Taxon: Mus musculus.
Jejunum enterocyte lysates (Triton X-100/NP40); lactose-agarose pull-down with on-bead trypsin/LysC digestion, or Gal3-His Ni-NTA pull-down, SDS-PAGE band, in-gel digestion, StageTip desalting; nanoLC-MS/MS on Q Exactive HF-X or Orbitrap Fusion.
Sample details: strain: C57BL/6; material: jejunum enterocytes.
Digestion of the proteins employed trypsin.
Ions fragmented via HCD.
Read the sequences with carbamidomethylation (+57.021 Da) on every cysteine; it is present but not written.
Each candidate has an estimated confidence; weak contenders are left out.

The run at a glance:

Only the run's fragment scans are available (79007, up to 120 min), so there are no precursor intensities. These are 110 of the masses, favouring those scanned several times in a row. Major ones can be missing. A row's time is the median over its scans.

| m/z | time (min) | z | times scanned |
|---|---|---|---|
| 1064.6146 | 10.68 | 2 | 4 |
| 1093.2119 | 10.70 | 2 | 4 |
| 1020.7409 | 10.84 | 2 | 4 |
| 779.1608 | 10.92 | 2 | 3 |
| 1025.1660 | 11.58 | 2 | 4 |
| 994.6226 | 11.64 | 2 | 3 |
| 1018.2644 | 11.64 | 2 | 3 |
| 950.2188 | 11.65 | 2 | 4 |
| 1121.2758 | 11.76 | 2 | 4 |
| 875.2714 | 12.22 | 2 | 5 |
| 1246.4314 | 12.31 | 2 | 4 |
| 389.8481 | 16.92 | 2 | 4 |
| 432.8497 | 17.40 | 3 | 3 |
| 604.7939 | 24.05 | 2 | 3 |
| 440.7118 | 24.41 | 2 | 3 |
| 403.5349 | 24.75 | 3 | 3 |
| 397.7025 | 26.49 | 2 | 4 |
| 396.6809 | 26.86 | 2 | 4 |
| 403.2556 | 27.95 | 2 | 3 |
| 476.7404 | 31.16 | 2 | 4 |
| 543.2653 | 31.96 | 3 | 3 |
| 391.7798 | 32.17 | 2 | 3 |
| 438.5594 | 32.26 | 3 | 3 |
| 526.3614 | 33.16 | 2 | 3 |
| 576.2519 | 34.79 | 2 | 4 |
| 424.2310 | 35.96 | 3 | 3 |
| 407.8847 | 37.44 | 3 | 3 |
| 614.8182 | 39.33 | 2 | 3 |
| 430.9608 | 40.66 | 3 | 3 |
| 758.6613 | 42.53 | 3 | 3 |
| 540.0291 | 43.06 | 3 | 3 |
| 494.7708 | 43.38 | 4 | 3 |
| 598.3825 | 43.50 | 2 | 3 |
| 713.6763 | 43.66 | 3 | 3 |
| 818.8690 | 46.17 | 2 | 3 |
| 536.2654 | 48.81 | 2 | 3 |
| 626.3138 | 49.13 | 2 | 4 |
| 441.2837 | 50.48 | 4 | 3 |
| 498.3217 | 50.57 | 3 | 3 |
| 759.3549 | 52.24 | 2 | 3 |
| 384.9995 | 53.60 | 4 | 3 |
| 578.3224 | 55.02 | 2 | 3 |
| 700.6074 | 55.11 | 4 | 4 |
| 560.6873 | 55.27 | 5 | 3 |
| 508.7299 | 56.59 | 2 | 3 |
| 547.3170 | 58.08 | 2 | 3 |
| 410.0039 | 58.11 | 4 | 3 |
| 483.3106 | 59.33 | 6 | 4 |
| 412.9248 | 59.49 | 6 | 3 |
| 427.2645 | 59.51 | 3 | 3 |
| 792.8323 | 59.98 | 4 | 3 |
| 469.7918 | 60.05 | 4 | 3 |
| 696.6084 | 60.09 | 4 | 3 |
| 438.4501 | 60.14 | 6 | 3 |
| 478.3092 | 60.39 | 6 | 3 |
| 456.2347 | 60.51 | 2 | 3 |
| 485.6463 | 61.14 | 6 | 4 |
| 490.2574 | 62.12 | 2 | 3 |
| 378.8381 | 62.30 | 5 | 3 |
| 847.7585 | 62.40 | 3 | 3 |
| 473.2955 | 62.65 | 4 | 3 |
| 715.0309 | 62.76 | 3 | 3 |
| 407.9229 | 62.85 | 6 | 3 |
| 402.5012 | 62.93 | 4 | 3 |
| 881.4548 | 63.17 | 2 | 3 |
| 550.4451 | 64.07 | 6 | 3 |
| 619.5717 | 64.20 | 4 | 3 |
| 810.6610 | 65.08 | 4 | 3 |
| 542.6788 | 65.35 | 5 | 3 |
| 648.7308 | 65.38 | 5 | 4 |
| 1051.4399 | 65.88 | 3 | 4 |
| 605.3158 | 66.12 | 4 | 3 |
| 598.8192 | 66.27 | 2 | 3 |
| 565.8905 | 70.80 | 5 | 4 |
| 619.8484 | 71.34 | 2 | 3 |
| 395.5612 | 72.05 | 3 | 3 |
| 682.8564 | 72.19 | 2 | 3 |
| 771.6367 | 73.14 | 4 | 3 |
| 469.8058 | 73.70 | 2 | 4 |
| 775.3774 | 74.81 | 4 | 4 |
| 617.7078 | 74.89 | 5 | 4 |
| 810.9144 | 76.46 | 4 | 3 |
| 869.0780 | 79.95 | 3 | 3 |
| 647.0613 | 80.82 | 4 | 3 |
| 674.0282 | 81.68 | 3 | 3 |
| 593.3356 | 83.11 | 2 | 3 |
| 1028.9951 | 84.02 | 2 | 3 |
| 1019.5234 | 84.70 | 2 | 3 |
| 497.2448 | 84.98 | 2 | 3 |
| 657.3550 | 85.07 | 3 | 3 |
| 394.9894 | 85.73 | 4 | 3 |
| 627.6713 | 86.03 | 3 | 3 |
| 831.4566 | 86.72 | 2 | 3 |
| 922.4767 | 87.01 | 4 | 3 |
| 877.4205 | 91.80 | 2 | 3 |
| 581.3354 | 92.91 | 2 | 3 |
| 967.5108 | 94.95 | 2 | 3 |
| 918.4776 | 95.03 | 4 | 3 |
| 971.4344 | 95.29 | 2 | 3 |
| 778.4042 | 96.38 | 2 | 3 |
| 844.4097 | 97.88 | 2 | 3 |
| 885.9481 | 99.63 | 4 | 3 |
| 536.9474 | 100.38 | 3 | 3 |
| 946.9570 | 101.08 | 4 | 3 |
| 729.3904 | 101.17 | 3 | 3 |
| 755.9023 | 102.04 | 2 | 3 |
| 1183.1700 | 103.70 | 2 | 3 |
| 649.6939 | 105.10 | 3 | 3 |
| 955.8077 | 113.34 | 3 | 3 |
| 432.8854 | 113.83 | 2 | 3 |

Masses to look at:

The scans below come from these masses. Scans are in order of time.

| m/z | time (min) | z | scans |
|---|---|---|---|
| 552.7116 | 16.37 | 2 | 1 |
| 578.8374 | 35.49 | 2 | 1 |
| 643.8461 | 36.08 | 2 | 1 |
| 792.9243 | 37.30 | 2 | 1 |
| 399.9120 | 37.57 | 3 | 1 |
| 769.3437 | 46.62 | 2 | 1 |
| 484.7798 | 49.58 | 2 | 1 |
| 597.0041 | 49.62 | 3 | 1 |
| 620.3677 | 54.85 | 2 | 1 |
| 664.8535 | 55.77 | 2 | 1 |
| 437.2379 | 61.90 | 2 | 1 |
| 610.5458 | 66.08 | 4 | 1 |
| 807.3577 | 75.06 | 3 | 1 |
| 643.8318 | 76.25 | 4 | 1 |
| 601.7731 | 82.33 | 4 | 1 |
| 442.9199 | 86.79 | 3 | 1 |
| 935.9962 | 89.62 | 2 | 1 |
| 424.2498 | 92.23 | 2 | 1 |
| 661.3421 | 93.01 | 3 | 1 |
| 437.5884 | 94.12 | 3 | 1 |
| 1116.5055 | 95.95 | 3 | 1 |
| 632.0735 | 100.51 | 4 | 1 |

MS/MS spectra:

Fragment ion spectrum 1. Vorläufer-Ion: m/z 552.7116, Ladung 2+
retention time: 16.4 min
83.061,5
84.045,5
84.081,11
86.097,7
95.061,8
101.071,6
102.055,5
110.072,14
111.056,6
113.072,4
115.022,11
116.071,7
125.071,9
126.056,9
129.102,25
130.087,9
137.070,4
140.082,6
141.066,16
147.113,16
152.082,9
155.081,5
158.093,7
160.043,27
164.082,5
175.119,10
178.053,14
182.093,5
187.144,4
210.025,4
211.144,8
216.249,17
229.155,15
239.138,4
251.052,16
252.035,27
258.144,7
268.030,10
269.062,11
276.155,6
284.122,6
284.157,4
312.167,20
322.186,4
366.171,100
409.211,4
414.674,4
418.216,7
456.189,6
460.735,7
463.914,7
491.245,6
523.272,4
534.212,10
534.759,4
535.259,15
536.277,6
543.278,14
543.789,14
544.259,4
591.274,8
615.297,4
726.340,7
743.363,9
Labelled peaks: none
Best hit: unknown

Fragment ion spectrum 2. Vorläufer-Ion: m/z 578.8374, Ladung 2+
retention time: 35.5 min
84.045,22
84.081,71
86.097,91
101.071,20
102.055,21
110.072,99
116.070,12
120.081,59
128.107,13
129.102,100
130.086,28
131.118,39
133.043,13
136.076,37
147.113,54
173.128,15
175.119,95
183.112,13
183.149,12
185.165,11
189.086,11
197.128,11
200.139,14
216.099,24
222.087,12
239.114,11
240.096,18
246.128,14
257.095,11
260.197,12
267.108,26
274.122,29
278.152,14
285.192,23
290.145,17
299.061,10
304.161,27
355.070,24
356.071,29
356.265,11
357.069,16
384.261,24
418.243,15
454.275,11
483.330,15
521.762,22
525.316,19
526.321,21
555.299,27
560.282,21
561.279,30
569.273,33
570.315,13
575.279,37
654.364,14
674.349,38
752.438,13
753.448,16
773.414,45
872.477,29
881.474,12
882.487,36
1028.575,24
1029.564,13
Labelled peaks: 175.119 is y1, 290.145 is y2, 575.279 is y5, 674.349 is y6, 773.414 is y7, 872.477 is y8, 1028.575 is y10, 285.192 is b3, 384.261 is b4, 483.330 is b5, 356.265 is a4, 84.045 is immonium E-H2O, 84.081 is immonium K-NH3, 102.055 is immonium E
Best hit: KGVVVVGVEDR, 99%

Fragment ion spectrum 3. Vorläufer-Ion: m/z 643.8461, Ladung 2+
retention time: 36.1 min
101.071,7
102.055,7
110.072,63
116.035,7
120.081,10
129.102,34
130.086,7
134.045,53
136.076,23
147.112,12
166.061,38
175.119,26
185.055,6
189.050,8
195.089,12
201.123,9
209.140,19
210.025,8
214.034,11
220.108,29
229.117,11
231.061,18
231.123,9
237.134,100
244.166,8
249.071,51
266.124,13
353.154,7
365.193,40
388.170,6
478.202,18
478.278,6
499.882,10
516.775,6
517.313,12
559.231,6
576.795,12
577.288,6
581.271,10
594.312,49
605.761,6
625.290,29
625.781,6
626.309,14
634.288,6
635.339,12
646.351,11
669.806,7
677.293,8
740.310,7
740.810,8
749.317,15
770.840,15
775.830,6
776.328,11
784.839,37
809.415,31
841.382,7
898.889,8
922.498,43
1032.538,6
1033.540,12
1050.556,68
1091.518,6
Labelled peaks: 175.119 is y1, 517.313 is y4, 646.351 is y5, 809.415 is y6, 922.498 is y7, 1050.556 is y8, 594.312 is y9^2, 237.134 is b2, 365.193 is b3, 478.278 is b4, 1032.538 is y8-H2O, 516.775 is y8-H2O^2, 209.140 is a2, 266.124 is internal-HQ, 101.071 is immonium Q, 102.055 is immonium E, 110.072 is immonium H, 136.076 is immonium Y
Best hit: VHQLYETIQR, 99%

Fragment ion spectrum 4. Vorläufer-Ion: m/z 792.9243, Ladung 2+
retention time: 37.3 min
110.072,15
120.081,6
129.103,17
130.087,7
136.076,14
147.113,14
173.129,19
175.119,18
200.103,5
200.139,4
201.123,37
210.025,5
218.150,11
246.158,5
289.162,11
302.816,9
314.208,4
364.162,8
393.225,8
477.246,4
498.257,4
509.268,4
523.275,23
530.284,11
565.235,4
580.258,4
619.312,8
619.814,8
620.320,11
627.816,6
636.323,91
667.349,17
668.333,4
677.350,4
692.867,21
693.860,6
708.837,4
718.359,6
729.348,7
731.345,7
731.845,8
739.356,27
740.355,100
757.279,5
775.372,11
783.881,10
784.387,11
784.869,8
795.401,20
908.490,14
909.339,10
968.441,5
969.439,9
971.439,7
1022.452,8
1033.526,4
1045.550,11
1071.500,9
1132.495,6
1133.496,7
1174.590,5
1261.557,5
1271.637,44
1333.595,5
Labelled peaks: 175.119 is y1, 246.158 is y2, 393.225 is y3, 530.284 is y4, 667.349 is y5, 795.401 is y6, 908.490 is y7, 1045.550 is y8, 523.275 is y8^2, 1174.590 is y9, 1271.637 is y10, 636.323 is y10^2, 692.867 is y11^2, 201.123 is b2, 314.208 is b3, 627.816 is y10-NH3^2, 173.129 is a2, 364.162 is internal-PEH, 477.246 is internal-LPEH, 110.072 is immonium H, 120.081 is immonium F
Best hit: SLLPEHIQHHFAR, 99%

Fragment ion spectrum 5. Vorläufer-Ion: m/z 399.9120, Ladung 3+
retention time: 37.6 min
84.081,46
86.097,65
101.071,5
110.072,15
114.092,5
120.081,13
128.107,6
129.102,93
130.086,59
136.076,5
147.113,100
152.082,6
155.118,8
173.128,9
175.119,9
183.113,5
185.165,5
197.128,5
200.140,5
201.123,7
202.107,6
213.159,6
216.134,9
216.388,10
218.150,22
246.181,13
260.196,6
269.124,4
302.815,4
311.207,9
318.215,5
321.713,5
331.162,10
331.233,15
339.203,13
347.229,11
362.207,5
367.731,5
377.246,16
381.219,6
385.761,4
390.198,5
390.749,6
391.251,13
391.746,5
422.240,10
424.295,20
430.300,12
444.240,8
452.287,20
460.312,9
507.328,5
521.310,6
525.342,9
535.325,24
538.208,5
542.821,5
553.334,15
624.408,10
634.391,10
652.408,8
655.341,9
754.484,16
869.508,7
Labelled peaks: 147.113 is y1, 218.150 is y2, 331.233 is y3, 430.300 is y4, 754.484 is y7, 869.508 is y8, 542.821 is y10^2, 201.123 is b2, 444.240 is b4, 655.341 is b6, 129.102 is y1-H2O, 130.086 is y1-NH3, 200.140 is y2-H2O, 183.113 is b2-H2O, 311.207 is b3-H2O, 173.128 is a2, 331.162 is internal-SKD, 84.081 is immonium K-NH3, 86.097 is immonium L/I
Best hit: LSKDPNIVIAK, 99%

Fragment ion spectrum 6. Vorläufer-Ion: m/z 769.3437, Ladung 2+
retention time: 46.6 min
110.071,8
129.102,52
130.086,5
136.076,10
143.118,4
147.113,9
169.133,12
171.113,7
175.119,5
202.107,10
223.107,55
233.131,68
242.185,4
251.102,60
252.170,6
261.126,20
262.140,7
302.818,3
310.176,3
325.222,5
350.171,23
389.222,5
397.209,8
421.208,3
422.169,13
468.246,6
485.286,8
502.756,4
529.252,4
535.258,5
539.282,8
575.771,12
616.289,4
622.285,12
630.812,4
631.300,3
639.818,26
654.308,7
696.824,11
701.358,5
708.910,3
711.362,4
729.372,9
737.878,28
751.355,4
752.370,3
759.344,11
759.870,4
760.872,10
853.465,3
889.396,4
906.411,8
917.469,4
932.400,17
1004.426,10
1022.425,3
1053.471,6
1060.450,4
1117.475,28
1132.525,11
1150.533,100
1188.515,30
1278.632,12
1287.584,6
Labelled peaks: 147.113 is y1, 310.176 is y2, 397.209 is y3, 468.246 is y4, 539.282 is y5, 654.308 is y6, 932.400 is y8, 1060.450 is y9, 1117.475 is y10, 1188.515 is y11, 1287.584 is y12, 251.102 is b2, 350.171 is b3, 421.208 is b4, 129.102 is y1-H2O, 130.086 is y1-NH3, 223.107 is a2, 136.076 is immonium Y
Best hit: SYVAGQYDDAASYK, 99%

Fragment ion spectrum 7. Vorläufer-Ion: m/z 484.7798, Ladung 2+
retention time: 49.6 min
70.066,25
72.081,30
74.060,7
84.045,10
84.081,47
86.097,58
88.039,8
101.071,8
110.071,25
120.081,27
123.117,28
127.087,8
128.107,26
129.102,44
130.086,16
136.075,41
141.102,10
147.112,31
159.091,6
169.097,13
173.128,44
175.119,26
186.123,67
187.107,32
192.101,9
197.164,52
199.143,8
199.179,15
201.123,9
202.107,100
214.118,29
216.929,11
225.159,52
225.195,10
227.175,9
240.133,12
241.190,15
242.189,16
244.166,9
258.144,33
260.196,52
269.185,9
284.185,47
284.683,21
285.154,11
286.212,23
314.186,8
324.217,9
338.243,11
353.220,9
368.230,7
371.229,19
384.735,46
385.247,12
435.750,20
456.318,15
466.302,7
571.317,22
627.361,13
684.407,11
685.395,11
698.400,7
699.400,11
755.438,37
Labelled peaks: 175.119 is y1, 571.317 is y5, 684.407 is y6, 755.438 is y7, 214.118 is b2, 285.154 is b3, 368.230 is y3-NH3, 186.123 is a2, 70.066 is immonium P, 72.081 is immonium V, 84.045 is immonium E-H2O, 86.097 is immonium L/I
Best hit: NVALGEPLR, 98%

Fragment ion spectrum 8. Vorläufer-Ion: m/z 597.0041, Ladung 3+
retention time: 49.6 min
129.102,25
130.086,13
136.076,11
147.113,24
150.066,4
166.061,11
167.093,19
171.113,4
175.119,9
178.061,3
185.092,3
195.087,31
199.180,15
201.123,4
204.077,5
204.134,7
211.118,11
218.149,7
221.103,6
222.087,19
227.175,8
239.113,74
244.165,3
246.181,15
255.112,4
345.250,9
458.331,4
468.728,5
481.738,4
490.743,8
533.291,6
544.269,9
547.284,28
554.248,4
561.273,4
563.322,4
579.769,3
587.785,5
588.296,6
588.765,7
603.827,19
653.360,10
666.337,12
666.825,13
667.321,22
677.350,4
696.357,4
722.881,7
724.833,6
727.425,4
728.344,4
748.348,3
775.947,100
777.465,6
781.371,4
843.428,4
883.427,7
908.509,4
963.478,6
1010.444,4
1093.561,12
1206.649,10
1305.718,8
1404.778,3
Labelled peaks: 147.113 is y1, 246.181 is y2, 345.250 is y3, 458.331 is y4, 727.425 is y13^2, 775.947 is y14^2, 563.322 is y15^3, 239.113 is b2, 561.273 is b10^2, 666.337 is b12^2, 722.881 is b13^2, 129.102 is y1-H2O, 130.086 is y1-NH3, 221.103 is b2-H2O, 211.118 is a2
Best hit: THPGNRDLETPIIVVK, 90%

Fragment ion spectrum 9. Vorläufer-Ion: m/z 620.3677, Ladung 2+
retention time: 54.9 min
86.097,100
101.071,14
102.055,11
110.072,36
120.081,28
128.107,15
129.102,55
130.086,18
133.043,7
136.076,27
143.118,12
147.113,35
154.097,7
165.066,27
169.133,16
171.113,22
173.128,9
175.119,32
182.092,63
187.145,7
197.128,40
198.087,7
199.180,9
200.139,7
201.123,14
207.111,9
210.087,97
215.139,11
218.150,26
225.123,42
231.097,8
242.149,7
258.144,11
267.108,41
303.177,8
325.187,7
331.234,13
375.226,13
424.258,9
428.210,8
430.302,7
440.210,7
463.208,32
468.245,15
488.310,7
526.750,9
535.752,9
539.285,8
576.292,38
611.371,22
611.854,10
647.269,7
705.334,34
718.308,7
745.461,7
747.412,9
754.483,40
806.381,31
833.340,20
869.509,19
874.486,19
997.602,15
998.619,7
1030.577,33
Against scan 5, this peptide measures about 42.01 Da heavier. The peaks in common include that scan's y1, y2, y3, y4, y7 and y8.
Labelled peaks: 147.113 is y1, 218.150 is y2, 331.234 is y3, 430.302 is y4, 754.483 is y7, 869.509 is y8, 997.602 is y9, 129.102 is y1-H2O, 130.086 is y1-NH3, 200.139 is y2-H2O, 201.123 is y2-NH3, 225.123 is b2-H2O, 468.245 is b4-H2O, 128.107 is a1, 215.139 is a2, 611.854 is p-NH3^2, 325.187 is internal-PNI, 424.258 is internal-PNIV, 428.210 is internal-SKDP, 86.097 is immonium L/I
Best hit: [+42.0106]-LSKDPNIVIAK, 90%

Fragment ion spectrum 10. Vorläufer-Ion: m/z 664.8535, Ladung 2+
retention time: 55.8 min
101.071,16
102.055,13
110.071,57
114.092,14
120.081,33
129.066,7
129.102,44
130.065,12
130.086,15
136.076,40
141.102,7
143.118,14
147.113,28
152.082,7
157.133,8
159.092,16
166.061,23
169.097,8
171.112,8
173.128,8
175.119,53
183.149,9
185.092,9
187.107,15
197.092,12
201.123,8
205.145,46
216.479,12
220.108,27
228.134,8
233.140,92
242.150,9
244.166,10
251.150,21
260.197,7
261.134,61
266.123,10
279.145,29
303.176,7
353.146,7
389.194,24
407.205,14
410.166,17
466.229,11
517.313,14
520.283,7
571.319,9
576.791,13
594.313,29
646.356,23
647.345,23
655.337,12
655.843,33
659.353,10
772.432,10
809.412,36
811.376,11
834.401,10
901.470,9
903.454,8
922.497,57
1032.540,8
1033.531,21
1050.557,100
Relative to scan 3, this peptide measures about 42.01 Da heavier. Recurring here: scan 3's y1, y4, y5, y6, y7, y8 and y9^2. Shifted by that mass: that scan's b2 to 279.145, b3 to 407.205, b4 to 520.283.
Labelled peaks: 175.119 is y1, 303.176 is y2, 517.313 is y4, 646.356 is y5, 809.412 is y6, 922.497 is y7, 1050.557 is y8, 594.313 is y9^2, 279.145 is b2, 407.205 is b3, 520.283 is b4, 1032.540 is y8-H2O, 1033.531 is y8-NH3, 261.134 is b2-H2O, 389.194 is b3-H2O, 114.092 is a1, 251.150 is a2, 655.843 is p-H2O^2, 242.150 is internal-QL, 266.123 is internal-HQ, 101.071 is immonium Q, 102.055 is immonium E, 110.071 is immonium H, 136.076 is immonium Y
Best hit: [+42.0106]-VHQLYETIQR, 85%; something unlisted, 15%

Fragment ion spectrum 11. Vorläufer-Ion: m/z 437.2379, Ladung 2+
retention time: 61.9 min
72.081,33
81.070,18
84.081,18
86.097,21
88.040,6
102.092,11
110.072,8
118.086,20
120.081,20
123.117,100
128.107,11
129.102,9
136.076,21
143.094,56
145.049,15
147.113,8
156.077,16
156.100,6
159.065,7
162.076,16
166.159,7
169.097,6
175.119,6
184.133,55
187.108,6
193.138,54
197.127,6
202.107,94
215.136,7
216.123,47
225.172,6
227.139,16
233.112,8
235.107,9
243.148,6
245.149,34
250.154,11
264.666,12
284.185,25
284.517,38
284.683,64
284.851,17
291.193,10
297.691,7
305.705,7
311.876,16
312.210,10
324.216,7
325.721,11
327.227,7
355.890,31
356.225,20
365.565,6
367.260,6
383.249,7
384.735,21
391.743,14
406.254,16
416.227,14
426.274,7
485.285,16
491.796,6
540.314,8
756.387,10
Labelled peaks: 118.086 is y1, 233.112 is y2, 156.100 is b1, 540.314 is b4, 756.387 is b6, 128.107 is a1, 72.081 is immonium V, 86.097 is immonium L/I, 88.040 is immonium D
Best hit: [+42.0106]-LRVETDV, 30%; something unlisted, 70%

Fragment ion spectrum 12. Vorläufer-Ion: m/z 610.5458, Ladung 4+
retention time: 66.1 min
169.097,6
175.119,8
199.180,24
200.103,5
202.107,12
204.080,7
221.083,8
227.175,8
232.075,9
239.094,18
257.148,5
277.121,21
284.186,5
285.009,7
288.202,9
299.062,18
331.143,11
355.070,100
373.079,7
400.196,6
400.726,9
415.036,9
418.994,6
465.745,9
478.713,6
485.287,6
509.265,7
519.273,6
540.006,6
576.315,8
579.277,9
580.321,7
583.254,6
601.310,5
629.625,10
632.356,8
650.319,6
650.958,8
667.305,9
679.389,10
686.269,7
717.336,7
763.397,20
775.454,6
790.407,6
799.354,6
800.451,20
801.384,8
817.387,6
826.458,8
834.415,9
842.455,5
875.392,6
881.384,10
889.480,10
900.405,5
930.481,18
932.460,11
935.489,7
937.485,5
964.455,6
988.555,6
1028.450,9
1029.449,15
Labelled peaks: 881.384 is y7, 1028.450 is y8, 583.254 is y9^2, 667.305 is y11^2, 650.958 is y16^3, 227.175 is b2, 817.387 is y7-CH4SO, 964.455 is y8-CH4SO, 199.180 is a2
Best hit: LLYVHM[+15.9949]LGYPAHFGQM[+15.9949]ECLK, 90%
Further peaks fit a co-eluting peptide: CAVVDVPFGGAK (2+), giving 232.075 is b2, 331.143 is b3, 576.315 is y6, 790.407 is y8, 889.480 is y9

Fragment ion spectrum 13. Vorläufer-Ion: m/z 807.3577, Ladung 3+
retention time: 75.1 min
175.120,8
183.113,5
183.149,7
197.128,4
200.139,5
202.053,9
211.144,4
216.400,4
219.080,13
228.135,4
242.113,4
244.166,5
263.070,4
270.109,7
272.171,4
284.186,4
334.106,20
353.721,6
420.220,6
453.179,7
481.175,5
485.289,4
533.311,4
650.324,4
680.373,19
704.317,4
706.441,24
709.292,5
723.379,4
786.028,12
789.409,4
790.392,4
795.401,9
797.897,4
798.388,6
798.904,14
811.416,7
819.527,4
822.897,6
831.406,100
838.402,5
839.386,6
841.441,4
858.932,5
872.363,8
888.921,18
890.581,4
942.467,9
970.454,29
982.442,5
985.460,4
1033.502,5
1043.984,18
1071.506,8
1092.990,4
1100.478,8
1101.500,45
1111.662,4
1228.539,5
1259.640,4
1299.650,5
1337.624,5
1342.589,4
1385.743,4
Labelled peaks: 175.120 is y1, 420.220 is y4, 533.311 is y5, 680.373 is y6, 795.401 is y7, 942.467 is y8, 1071.506 is y9, 1337.624 is y11, 831.406 is y14^2, 888.921 is y15^2, 970.454 is y16^2, 1043.984 is y17^2, 1101.500 is y18^2, 219.080 is b2, 334.106 is b3, 481.175 is b4, 822.897 is y14-NH3^2, 1092.990 is y18-NH3^2, 270.109 is b3-CH4SO, 453.179 is a4, 786.028 is p-CH4SO^3, 263.070 is internal-M[+15.9949]D
Best hit: AM[+15.9949]DFYDPARHEEFDFISGTR, 99%

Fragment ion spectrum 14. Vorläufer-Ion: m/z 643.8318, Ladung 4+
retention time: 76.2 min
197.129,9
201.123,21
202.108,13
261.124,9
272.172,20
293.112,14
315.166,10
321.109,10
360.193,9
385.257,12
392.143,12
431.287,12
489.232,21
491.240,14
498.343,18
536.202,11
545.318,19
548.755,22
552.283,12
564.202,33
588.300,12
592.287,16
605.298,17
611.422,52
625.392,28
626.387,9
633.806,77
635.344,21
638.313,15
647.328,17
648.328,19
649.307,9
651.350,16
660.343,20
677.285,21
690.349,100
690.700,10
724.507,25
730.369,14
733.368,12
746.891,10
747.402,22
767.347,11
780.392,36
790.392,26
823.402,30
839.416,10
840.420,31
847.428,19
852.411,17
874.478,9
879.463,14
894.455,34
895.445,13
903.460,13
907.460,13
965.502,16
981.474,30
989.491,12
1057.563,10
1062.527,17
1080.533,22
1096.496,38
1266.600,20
Labelled peaks: 545.318 is y4, 660.343 is y5, 823.402 is y6, 894.455 is y7, 981.474 is y8, 491.240 is y8^2, 1096.496 is y9, 548.755 is y9^2, 605.298 is y10^2, 1266.600 is y11, 633.806 is y11^2, 690.349 is y12^2, 746.891 is y13^2, 847.428 is y15^2, 552.283 is b4, 651.350 is b5, 780.392 is b6, 879.463 is b7, 1080.533 is b9, 1062.527 is b9-H2O, 588.300 is b10-H2O^2, 201.123 is internal-SI, 261.124 is internal-YP, 315.166 is internal-NSI, 360.193 is internal-PYV, 489.232 is internal-PYVE
Best hit: KYPYVEVNSILGIDSAYDQNRK, 99%

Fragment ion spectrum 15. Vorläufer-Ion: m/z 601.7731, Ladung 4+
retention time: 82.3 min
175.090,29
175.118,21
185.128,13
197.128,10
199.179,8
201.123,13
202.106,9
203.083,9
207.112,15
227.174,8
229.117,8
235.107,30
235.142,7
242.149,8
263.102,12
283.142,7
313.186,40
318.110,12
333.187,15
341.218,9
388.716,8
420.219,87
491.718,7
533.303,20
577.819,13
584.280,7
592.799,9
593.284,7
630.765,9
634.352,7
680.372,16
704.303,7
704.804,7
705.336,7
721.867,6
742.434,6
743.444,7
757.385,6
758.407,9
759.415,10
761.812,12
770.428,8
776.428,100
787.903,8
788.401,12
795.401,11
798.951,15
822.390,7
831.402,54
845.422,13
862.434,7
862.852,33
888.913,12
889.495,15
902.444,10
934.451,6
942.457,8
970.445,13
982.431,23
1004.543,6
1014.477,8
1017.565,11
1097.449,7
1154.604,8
Compared with scan 13, the neutral mass is about 15.99 Da lighter. Recurring here: that scan's y4, y5, y6, y7, y8, y14^2, y15^2 and y16^2. Moved by the same mass: that scan's b3 to 318.110.
Labelled peaks: 175.118 is y1, 333.187 is y3, 420.219 is y4, 533.303 is y5, 680.372 is y6, 795.401 is y7, 942.457 is y8, 831.402 is y14^2, 888.913 is y15^2, 970.445 is y16^2, 203.083 is b2, 318.110 is b3, 862.852 is b14^2, 822.390 is y14-H2O^2, 175.090 is a2
Best hit: AMDFYDPARHEEFDFISGTR, 99%

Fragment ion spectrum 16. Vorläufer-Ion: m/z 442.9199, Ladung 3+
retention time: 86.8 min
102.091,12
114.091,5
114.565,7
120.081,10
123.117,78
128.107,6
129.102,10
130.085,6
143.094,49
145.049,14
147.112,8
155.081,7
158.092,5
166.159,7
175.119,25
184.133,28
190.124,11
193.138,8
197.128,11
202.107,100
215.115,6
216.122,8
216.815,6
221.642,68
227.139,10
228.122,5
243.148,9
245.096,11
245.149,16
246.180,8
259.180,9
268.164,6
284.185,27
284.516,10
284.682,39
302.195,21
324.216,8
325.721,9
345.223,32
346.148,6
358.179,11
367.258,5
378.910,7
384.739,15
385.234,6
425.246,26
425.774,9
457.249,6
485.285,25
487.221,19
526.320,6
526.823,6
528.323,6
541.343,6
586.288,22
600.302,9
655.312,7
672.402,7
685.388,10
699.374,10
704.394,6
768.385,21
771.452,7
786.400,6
Labelled peaks: 175.119 is y1, 345.223 is y3, 221.642 is y4^2, 541.343 is y5, 197.128 is b2, 457.249 is b4, 586.288 is b5, 699.374 is b6, 786.400 is b7, 158.092 is y1-NH3, 425.246 is y4-NH3, 768.385 is b7-H2O, 268.164 is internal-PGI, 358.179 is internal-PM[+15.9949]L, 487.221 is internal-PM[+15.9949]LE, 600.302 is internal-PM[+15.9949]LEL
Best hit: VPM[+15.9949]LELSVPGIR, 99%

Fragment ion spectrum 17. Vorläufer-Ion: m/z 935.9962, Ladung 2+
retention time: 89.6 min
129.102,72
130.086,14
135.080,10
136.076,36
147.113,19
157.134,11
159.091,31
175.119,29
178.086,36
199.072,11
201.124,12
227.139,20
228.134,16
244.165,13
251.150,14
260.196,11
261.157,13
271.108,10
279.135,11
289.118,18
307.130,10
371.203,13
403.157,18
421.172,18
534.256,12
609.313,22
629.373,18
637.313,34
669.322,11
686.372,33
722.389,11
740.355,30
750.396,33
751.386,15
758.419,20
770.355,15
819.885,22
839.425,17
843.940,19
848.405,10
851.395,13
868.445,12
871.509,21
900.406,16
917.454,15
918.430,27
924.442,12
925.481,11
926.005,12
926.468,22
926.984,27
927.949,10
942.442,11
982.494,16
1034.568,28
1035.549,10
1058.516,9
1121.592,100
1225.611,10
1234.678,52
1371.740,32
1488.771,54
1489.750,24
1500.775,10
Labelled peaks: 175.119 is y1, 629.373 is y6, 758.419 is y7, 871.509 is y8, 1034.568 is y9, 1121.592 is y10, 1234.678 is y11, 1371.740 is y12, 686.372 is y12^2, 1500.775 is y13, 843.940 is y14^2, 371.203 is b3, 637.313 is b5, 750.396 is b6, 982.494 is b8-H2O, 157.134 is a2, 609.313 is a5, 926.984 is p-H2O^2, 201.124 is internal-LS, 251.150 is internal-HL, 136.076 is immonium Y, 159.091 is immonium W
Best hit: ALWEHLSYLEAVNAVR, 99%

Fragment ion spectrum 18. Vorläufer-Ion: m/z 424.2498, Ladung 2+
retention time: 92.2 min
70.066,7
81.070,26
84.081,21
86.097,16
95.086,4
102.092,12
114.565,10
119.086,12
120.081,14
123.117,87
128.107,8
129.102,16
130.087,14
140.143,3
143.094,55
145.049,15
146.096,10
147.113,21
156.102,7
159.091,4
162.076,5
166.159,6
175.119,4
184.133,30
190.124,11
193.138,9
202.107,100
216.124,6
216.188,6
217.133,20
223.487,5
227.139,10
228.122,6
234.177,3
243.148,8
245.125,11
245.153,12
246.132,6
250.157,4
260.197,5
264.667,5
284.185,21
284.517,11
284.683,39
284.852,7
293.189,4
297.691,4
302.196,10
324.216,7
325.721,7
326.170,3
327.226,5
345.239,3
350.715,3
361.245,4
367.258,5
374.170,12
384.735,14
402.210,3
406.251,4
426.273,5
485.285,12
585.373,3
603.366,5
Labelled peaks: 147.113 is y1, 260.197 is y2, 361.245 is y3, 603.366 is y5, 245.125 is b2, 374.170 is b3, 129.102 is y1-H2O, 130.087 is y1-NH3, 146.096 is a1, 217.133 is a2, 84.081 is immonium K-NH3, 86.097 is immonium L/I, 120.081 is immonium F
Best hit: [+26.0157]-FAELTLK, 60%; something unlisted, 40%

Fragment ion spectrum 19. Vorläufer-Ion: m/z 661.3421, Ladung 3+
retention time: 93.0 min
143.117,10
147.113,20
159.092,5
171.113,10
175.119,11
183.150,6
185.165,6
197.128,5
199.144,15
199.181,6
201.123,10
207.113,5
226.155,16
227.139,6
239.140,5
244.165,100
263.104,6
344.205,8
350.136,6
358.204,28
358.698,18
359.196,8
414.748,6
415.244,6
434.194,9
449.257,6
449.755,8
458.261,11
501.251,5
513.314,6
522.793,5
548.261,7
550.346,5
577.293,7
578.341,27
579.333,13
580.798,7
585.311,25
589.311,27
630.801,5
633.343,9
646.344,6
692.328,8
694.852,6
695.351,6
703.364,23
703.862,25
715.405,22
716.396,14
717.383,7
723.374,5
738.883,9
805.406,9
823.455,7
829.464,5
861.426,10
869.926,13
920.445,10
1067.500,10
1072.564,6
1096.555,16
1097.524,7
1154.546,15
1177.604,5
Labelled peaks: none
Best hit: unidentified

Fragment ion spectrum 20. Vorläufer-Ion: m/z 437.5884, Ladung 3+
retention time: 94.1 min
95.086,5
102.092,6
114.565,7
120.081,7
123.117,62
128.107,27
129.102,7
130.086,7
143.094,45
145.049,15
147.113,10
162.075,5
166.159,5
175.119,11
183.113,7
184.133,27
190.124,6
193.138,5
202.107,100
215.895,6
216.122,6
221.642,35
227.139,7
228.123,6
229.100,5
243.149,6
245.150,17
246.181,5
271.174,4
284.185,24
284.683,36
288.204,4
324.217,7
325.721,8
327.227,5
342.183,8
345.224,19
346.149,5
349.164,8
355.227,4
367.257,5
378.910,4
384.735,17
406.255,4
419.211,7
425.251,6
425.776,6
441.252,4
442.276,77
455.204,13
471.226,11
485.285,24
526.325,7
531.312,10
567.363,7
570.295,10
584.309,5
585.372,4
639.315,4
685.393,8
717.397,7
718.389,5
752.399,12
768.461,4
Against scan 16, the neutral mass is about 15.99 Da lighter. Shared peaks include scan 16's y1, y3 and y4^2. Moved by the same mass: that scan's b4 to 441.252, b5 to 570.295.
Labelled peaks: 175.119 is y1, 288.204 is y2, 345.224 is y3, 442.276 is y4, 221.642 is y4^2, 271.174 is y5^2, 441.252 is b4, 570.295 is b5, 425.251 is y4-NH3, 752.399 is b7-H2O, 342.183 is internal-PML, 471.226 is internal-PMLE, 584.309 is internal-PMLEL
Best hit: VPMLELSVPGIR, 99%

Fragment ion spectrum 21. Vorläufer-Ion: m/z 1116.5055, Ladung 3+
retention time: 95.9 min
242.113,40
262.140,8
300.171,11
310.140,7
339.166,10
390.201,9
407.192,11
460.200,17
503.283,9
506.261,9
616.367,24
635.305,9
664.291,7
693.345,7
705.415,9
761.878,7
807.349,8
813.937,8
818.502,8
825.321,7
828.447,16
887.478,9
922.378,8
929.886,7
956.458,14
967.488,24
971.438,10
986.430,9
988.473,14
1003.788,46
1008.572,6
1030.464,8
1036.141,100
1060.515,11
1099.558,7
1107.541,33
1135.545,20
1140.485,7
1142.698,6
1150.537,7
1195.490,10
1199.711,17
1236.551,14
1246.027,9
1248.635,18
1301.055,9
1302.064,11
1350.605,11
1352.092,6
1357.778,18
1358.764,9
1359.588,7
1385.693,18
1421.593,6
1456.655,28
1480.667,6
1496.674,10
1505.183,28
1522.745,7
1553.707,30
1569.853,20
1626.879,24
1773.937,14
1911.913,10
Labelled peaks: 262.140 is y2, 390.201 is y3, 503.283 is y4, 616.367 is y5, 828.447 is y7, 988.473 is y8, 1135.545 is y9, 1248.635 is y10, 1385.693 is y11, 693.345 is y11^2, 1522.745 is y12, 761.878 is y12^2, 1911.913 is y15, 956.458 is y15^2, 1150.537 is y18^2, 1236.551 is y20^2, 1301.055 is y21^2, 1350.605 is y22^2, 1456.655 is y24^2, 1505.183 is y25^2, 1003.788 is y25^3, 1553.707 is y26^2, 1036.141 is y26^3, 242.113 is b2, 339.166 is b3, 300.171 is y5-NH3^2, 971.438 is y8-NH3, 1496.674 is y25-NH3^2, 1030.464 is b10-H2O, 310.140 is internal-PPD, 407.192 is internal-PPPD, 506.261 is internal-PPPDV, 635.305 is internal-PPPDVE
Best hit: [+42.0106]-AQPPPDVEGDDCLPEYHHLFCPDLLQDK, 99%

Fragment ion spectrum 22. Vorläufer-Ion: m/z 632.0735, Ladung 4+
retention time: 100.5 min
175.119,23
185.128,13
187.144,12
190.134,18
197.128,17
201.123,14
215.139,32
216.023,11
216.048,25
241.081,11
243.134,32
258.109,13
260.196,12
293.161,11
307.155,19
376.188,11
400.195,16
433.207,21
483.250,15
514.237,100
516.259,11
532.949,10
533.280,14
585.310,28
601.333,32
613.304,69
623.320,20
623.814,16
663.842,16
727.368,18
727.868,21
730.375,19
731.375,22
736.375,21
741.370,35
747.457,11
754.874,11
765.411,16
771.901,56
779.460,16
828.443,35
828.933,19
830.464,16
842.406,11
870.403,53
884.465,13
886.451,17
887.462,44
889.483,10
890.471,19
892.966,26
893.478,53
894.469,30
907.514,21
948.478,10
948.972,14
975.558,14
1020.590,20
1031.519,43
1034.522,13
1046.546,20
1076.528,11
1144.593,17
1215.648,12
Labelled peaks: 260.196 is y2, 765.411 is y6, 894.469 is y7, 1031.519 is y8, 516.259 is y8^2, 1144.593 is y9, 1215.648 is y10, 736.375 is y12^2, 771.901 is y13^2, 828.443 is y14^2, 892.966 is y15^2, 400.195 is b3, 514.237 is b4, 613.304 is b5, 307.155 is b5^2, 741.370 is b6, 870.403 is b7, 663.842 is y11-NH3^2, 727.368 is y12-H2O^2, 727.868 is y12-NH3^2, 884.465 is y15-NH3^2, 948.478 is y16-NH3^2, 483.250 is b8-H2O^2, 585.310 is a5, 185.128 is internal-LA, 187.144 is internal-TL-CO, 197.128 is internal-TL-H2O, 215.139 is internal-TL, 243.134 is internal-EL, 258.109 is internal-QE, 948.972 is y16-NH3^2+i
Best hit: RQDNVQELAQQAIHEFQETLK, 99%

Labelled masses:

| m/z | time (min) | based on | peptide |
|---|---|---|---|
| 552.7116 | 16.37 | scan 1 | unknown |
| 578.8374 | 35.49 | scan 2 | KGVVVVGVEDR |
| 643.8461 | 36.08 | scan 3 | VHQLYETIQR |
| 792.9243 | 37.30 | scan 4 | SLLPEHIQHHFAR |
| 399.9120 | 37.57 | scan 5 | LSKDPNIVIAK |
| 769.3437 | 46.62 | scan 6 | SYVAGQYDDAASYK |
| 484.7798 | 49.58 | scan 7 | NVALGEPLR |
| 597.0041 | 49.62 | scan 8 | THPGNRDLETPIIVVK |
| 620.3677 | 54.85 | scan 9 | [+42.0106]-LSKDPNIVIAK |
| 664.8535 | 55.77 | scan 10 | [+42.0106]-VHQLYETIQR |
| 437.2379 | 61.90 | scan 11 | [+42.0106]-LRVETDV (only a guess) |
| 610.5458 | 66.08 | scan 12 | LLYVHM[+15.9949]LGYPAHFGQM[+15.9949]ECLK |
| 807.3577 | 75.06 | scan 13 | AM[+15.9949]DFYDPARHEEFDFISGTR |
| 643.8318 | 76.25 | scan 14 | KYPYVEVNSILGIDSAYDQNRK |
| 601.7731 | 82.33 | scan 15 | AMDFYDPARHEEFDFISGTR |
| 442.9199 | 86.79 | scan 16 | VPM[+15.9949]LELSVPGIR |
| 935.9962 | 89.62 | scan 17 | ALWEHLSYLEAVNAVR |
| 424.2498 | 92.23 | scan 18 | [+26.0157]-FAELTLK (uncertain) |
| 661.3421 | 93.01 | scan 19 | unknown |
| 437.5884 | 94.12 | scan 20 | VPMLELSVPGIR |
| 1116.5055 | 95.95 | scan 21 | [+42.0106]-AQPPPDVEGDDCLPEYHHLFCPDLLQDK |
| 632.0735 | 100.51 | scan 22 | RQDNVQELAQQAIHEFQETLK |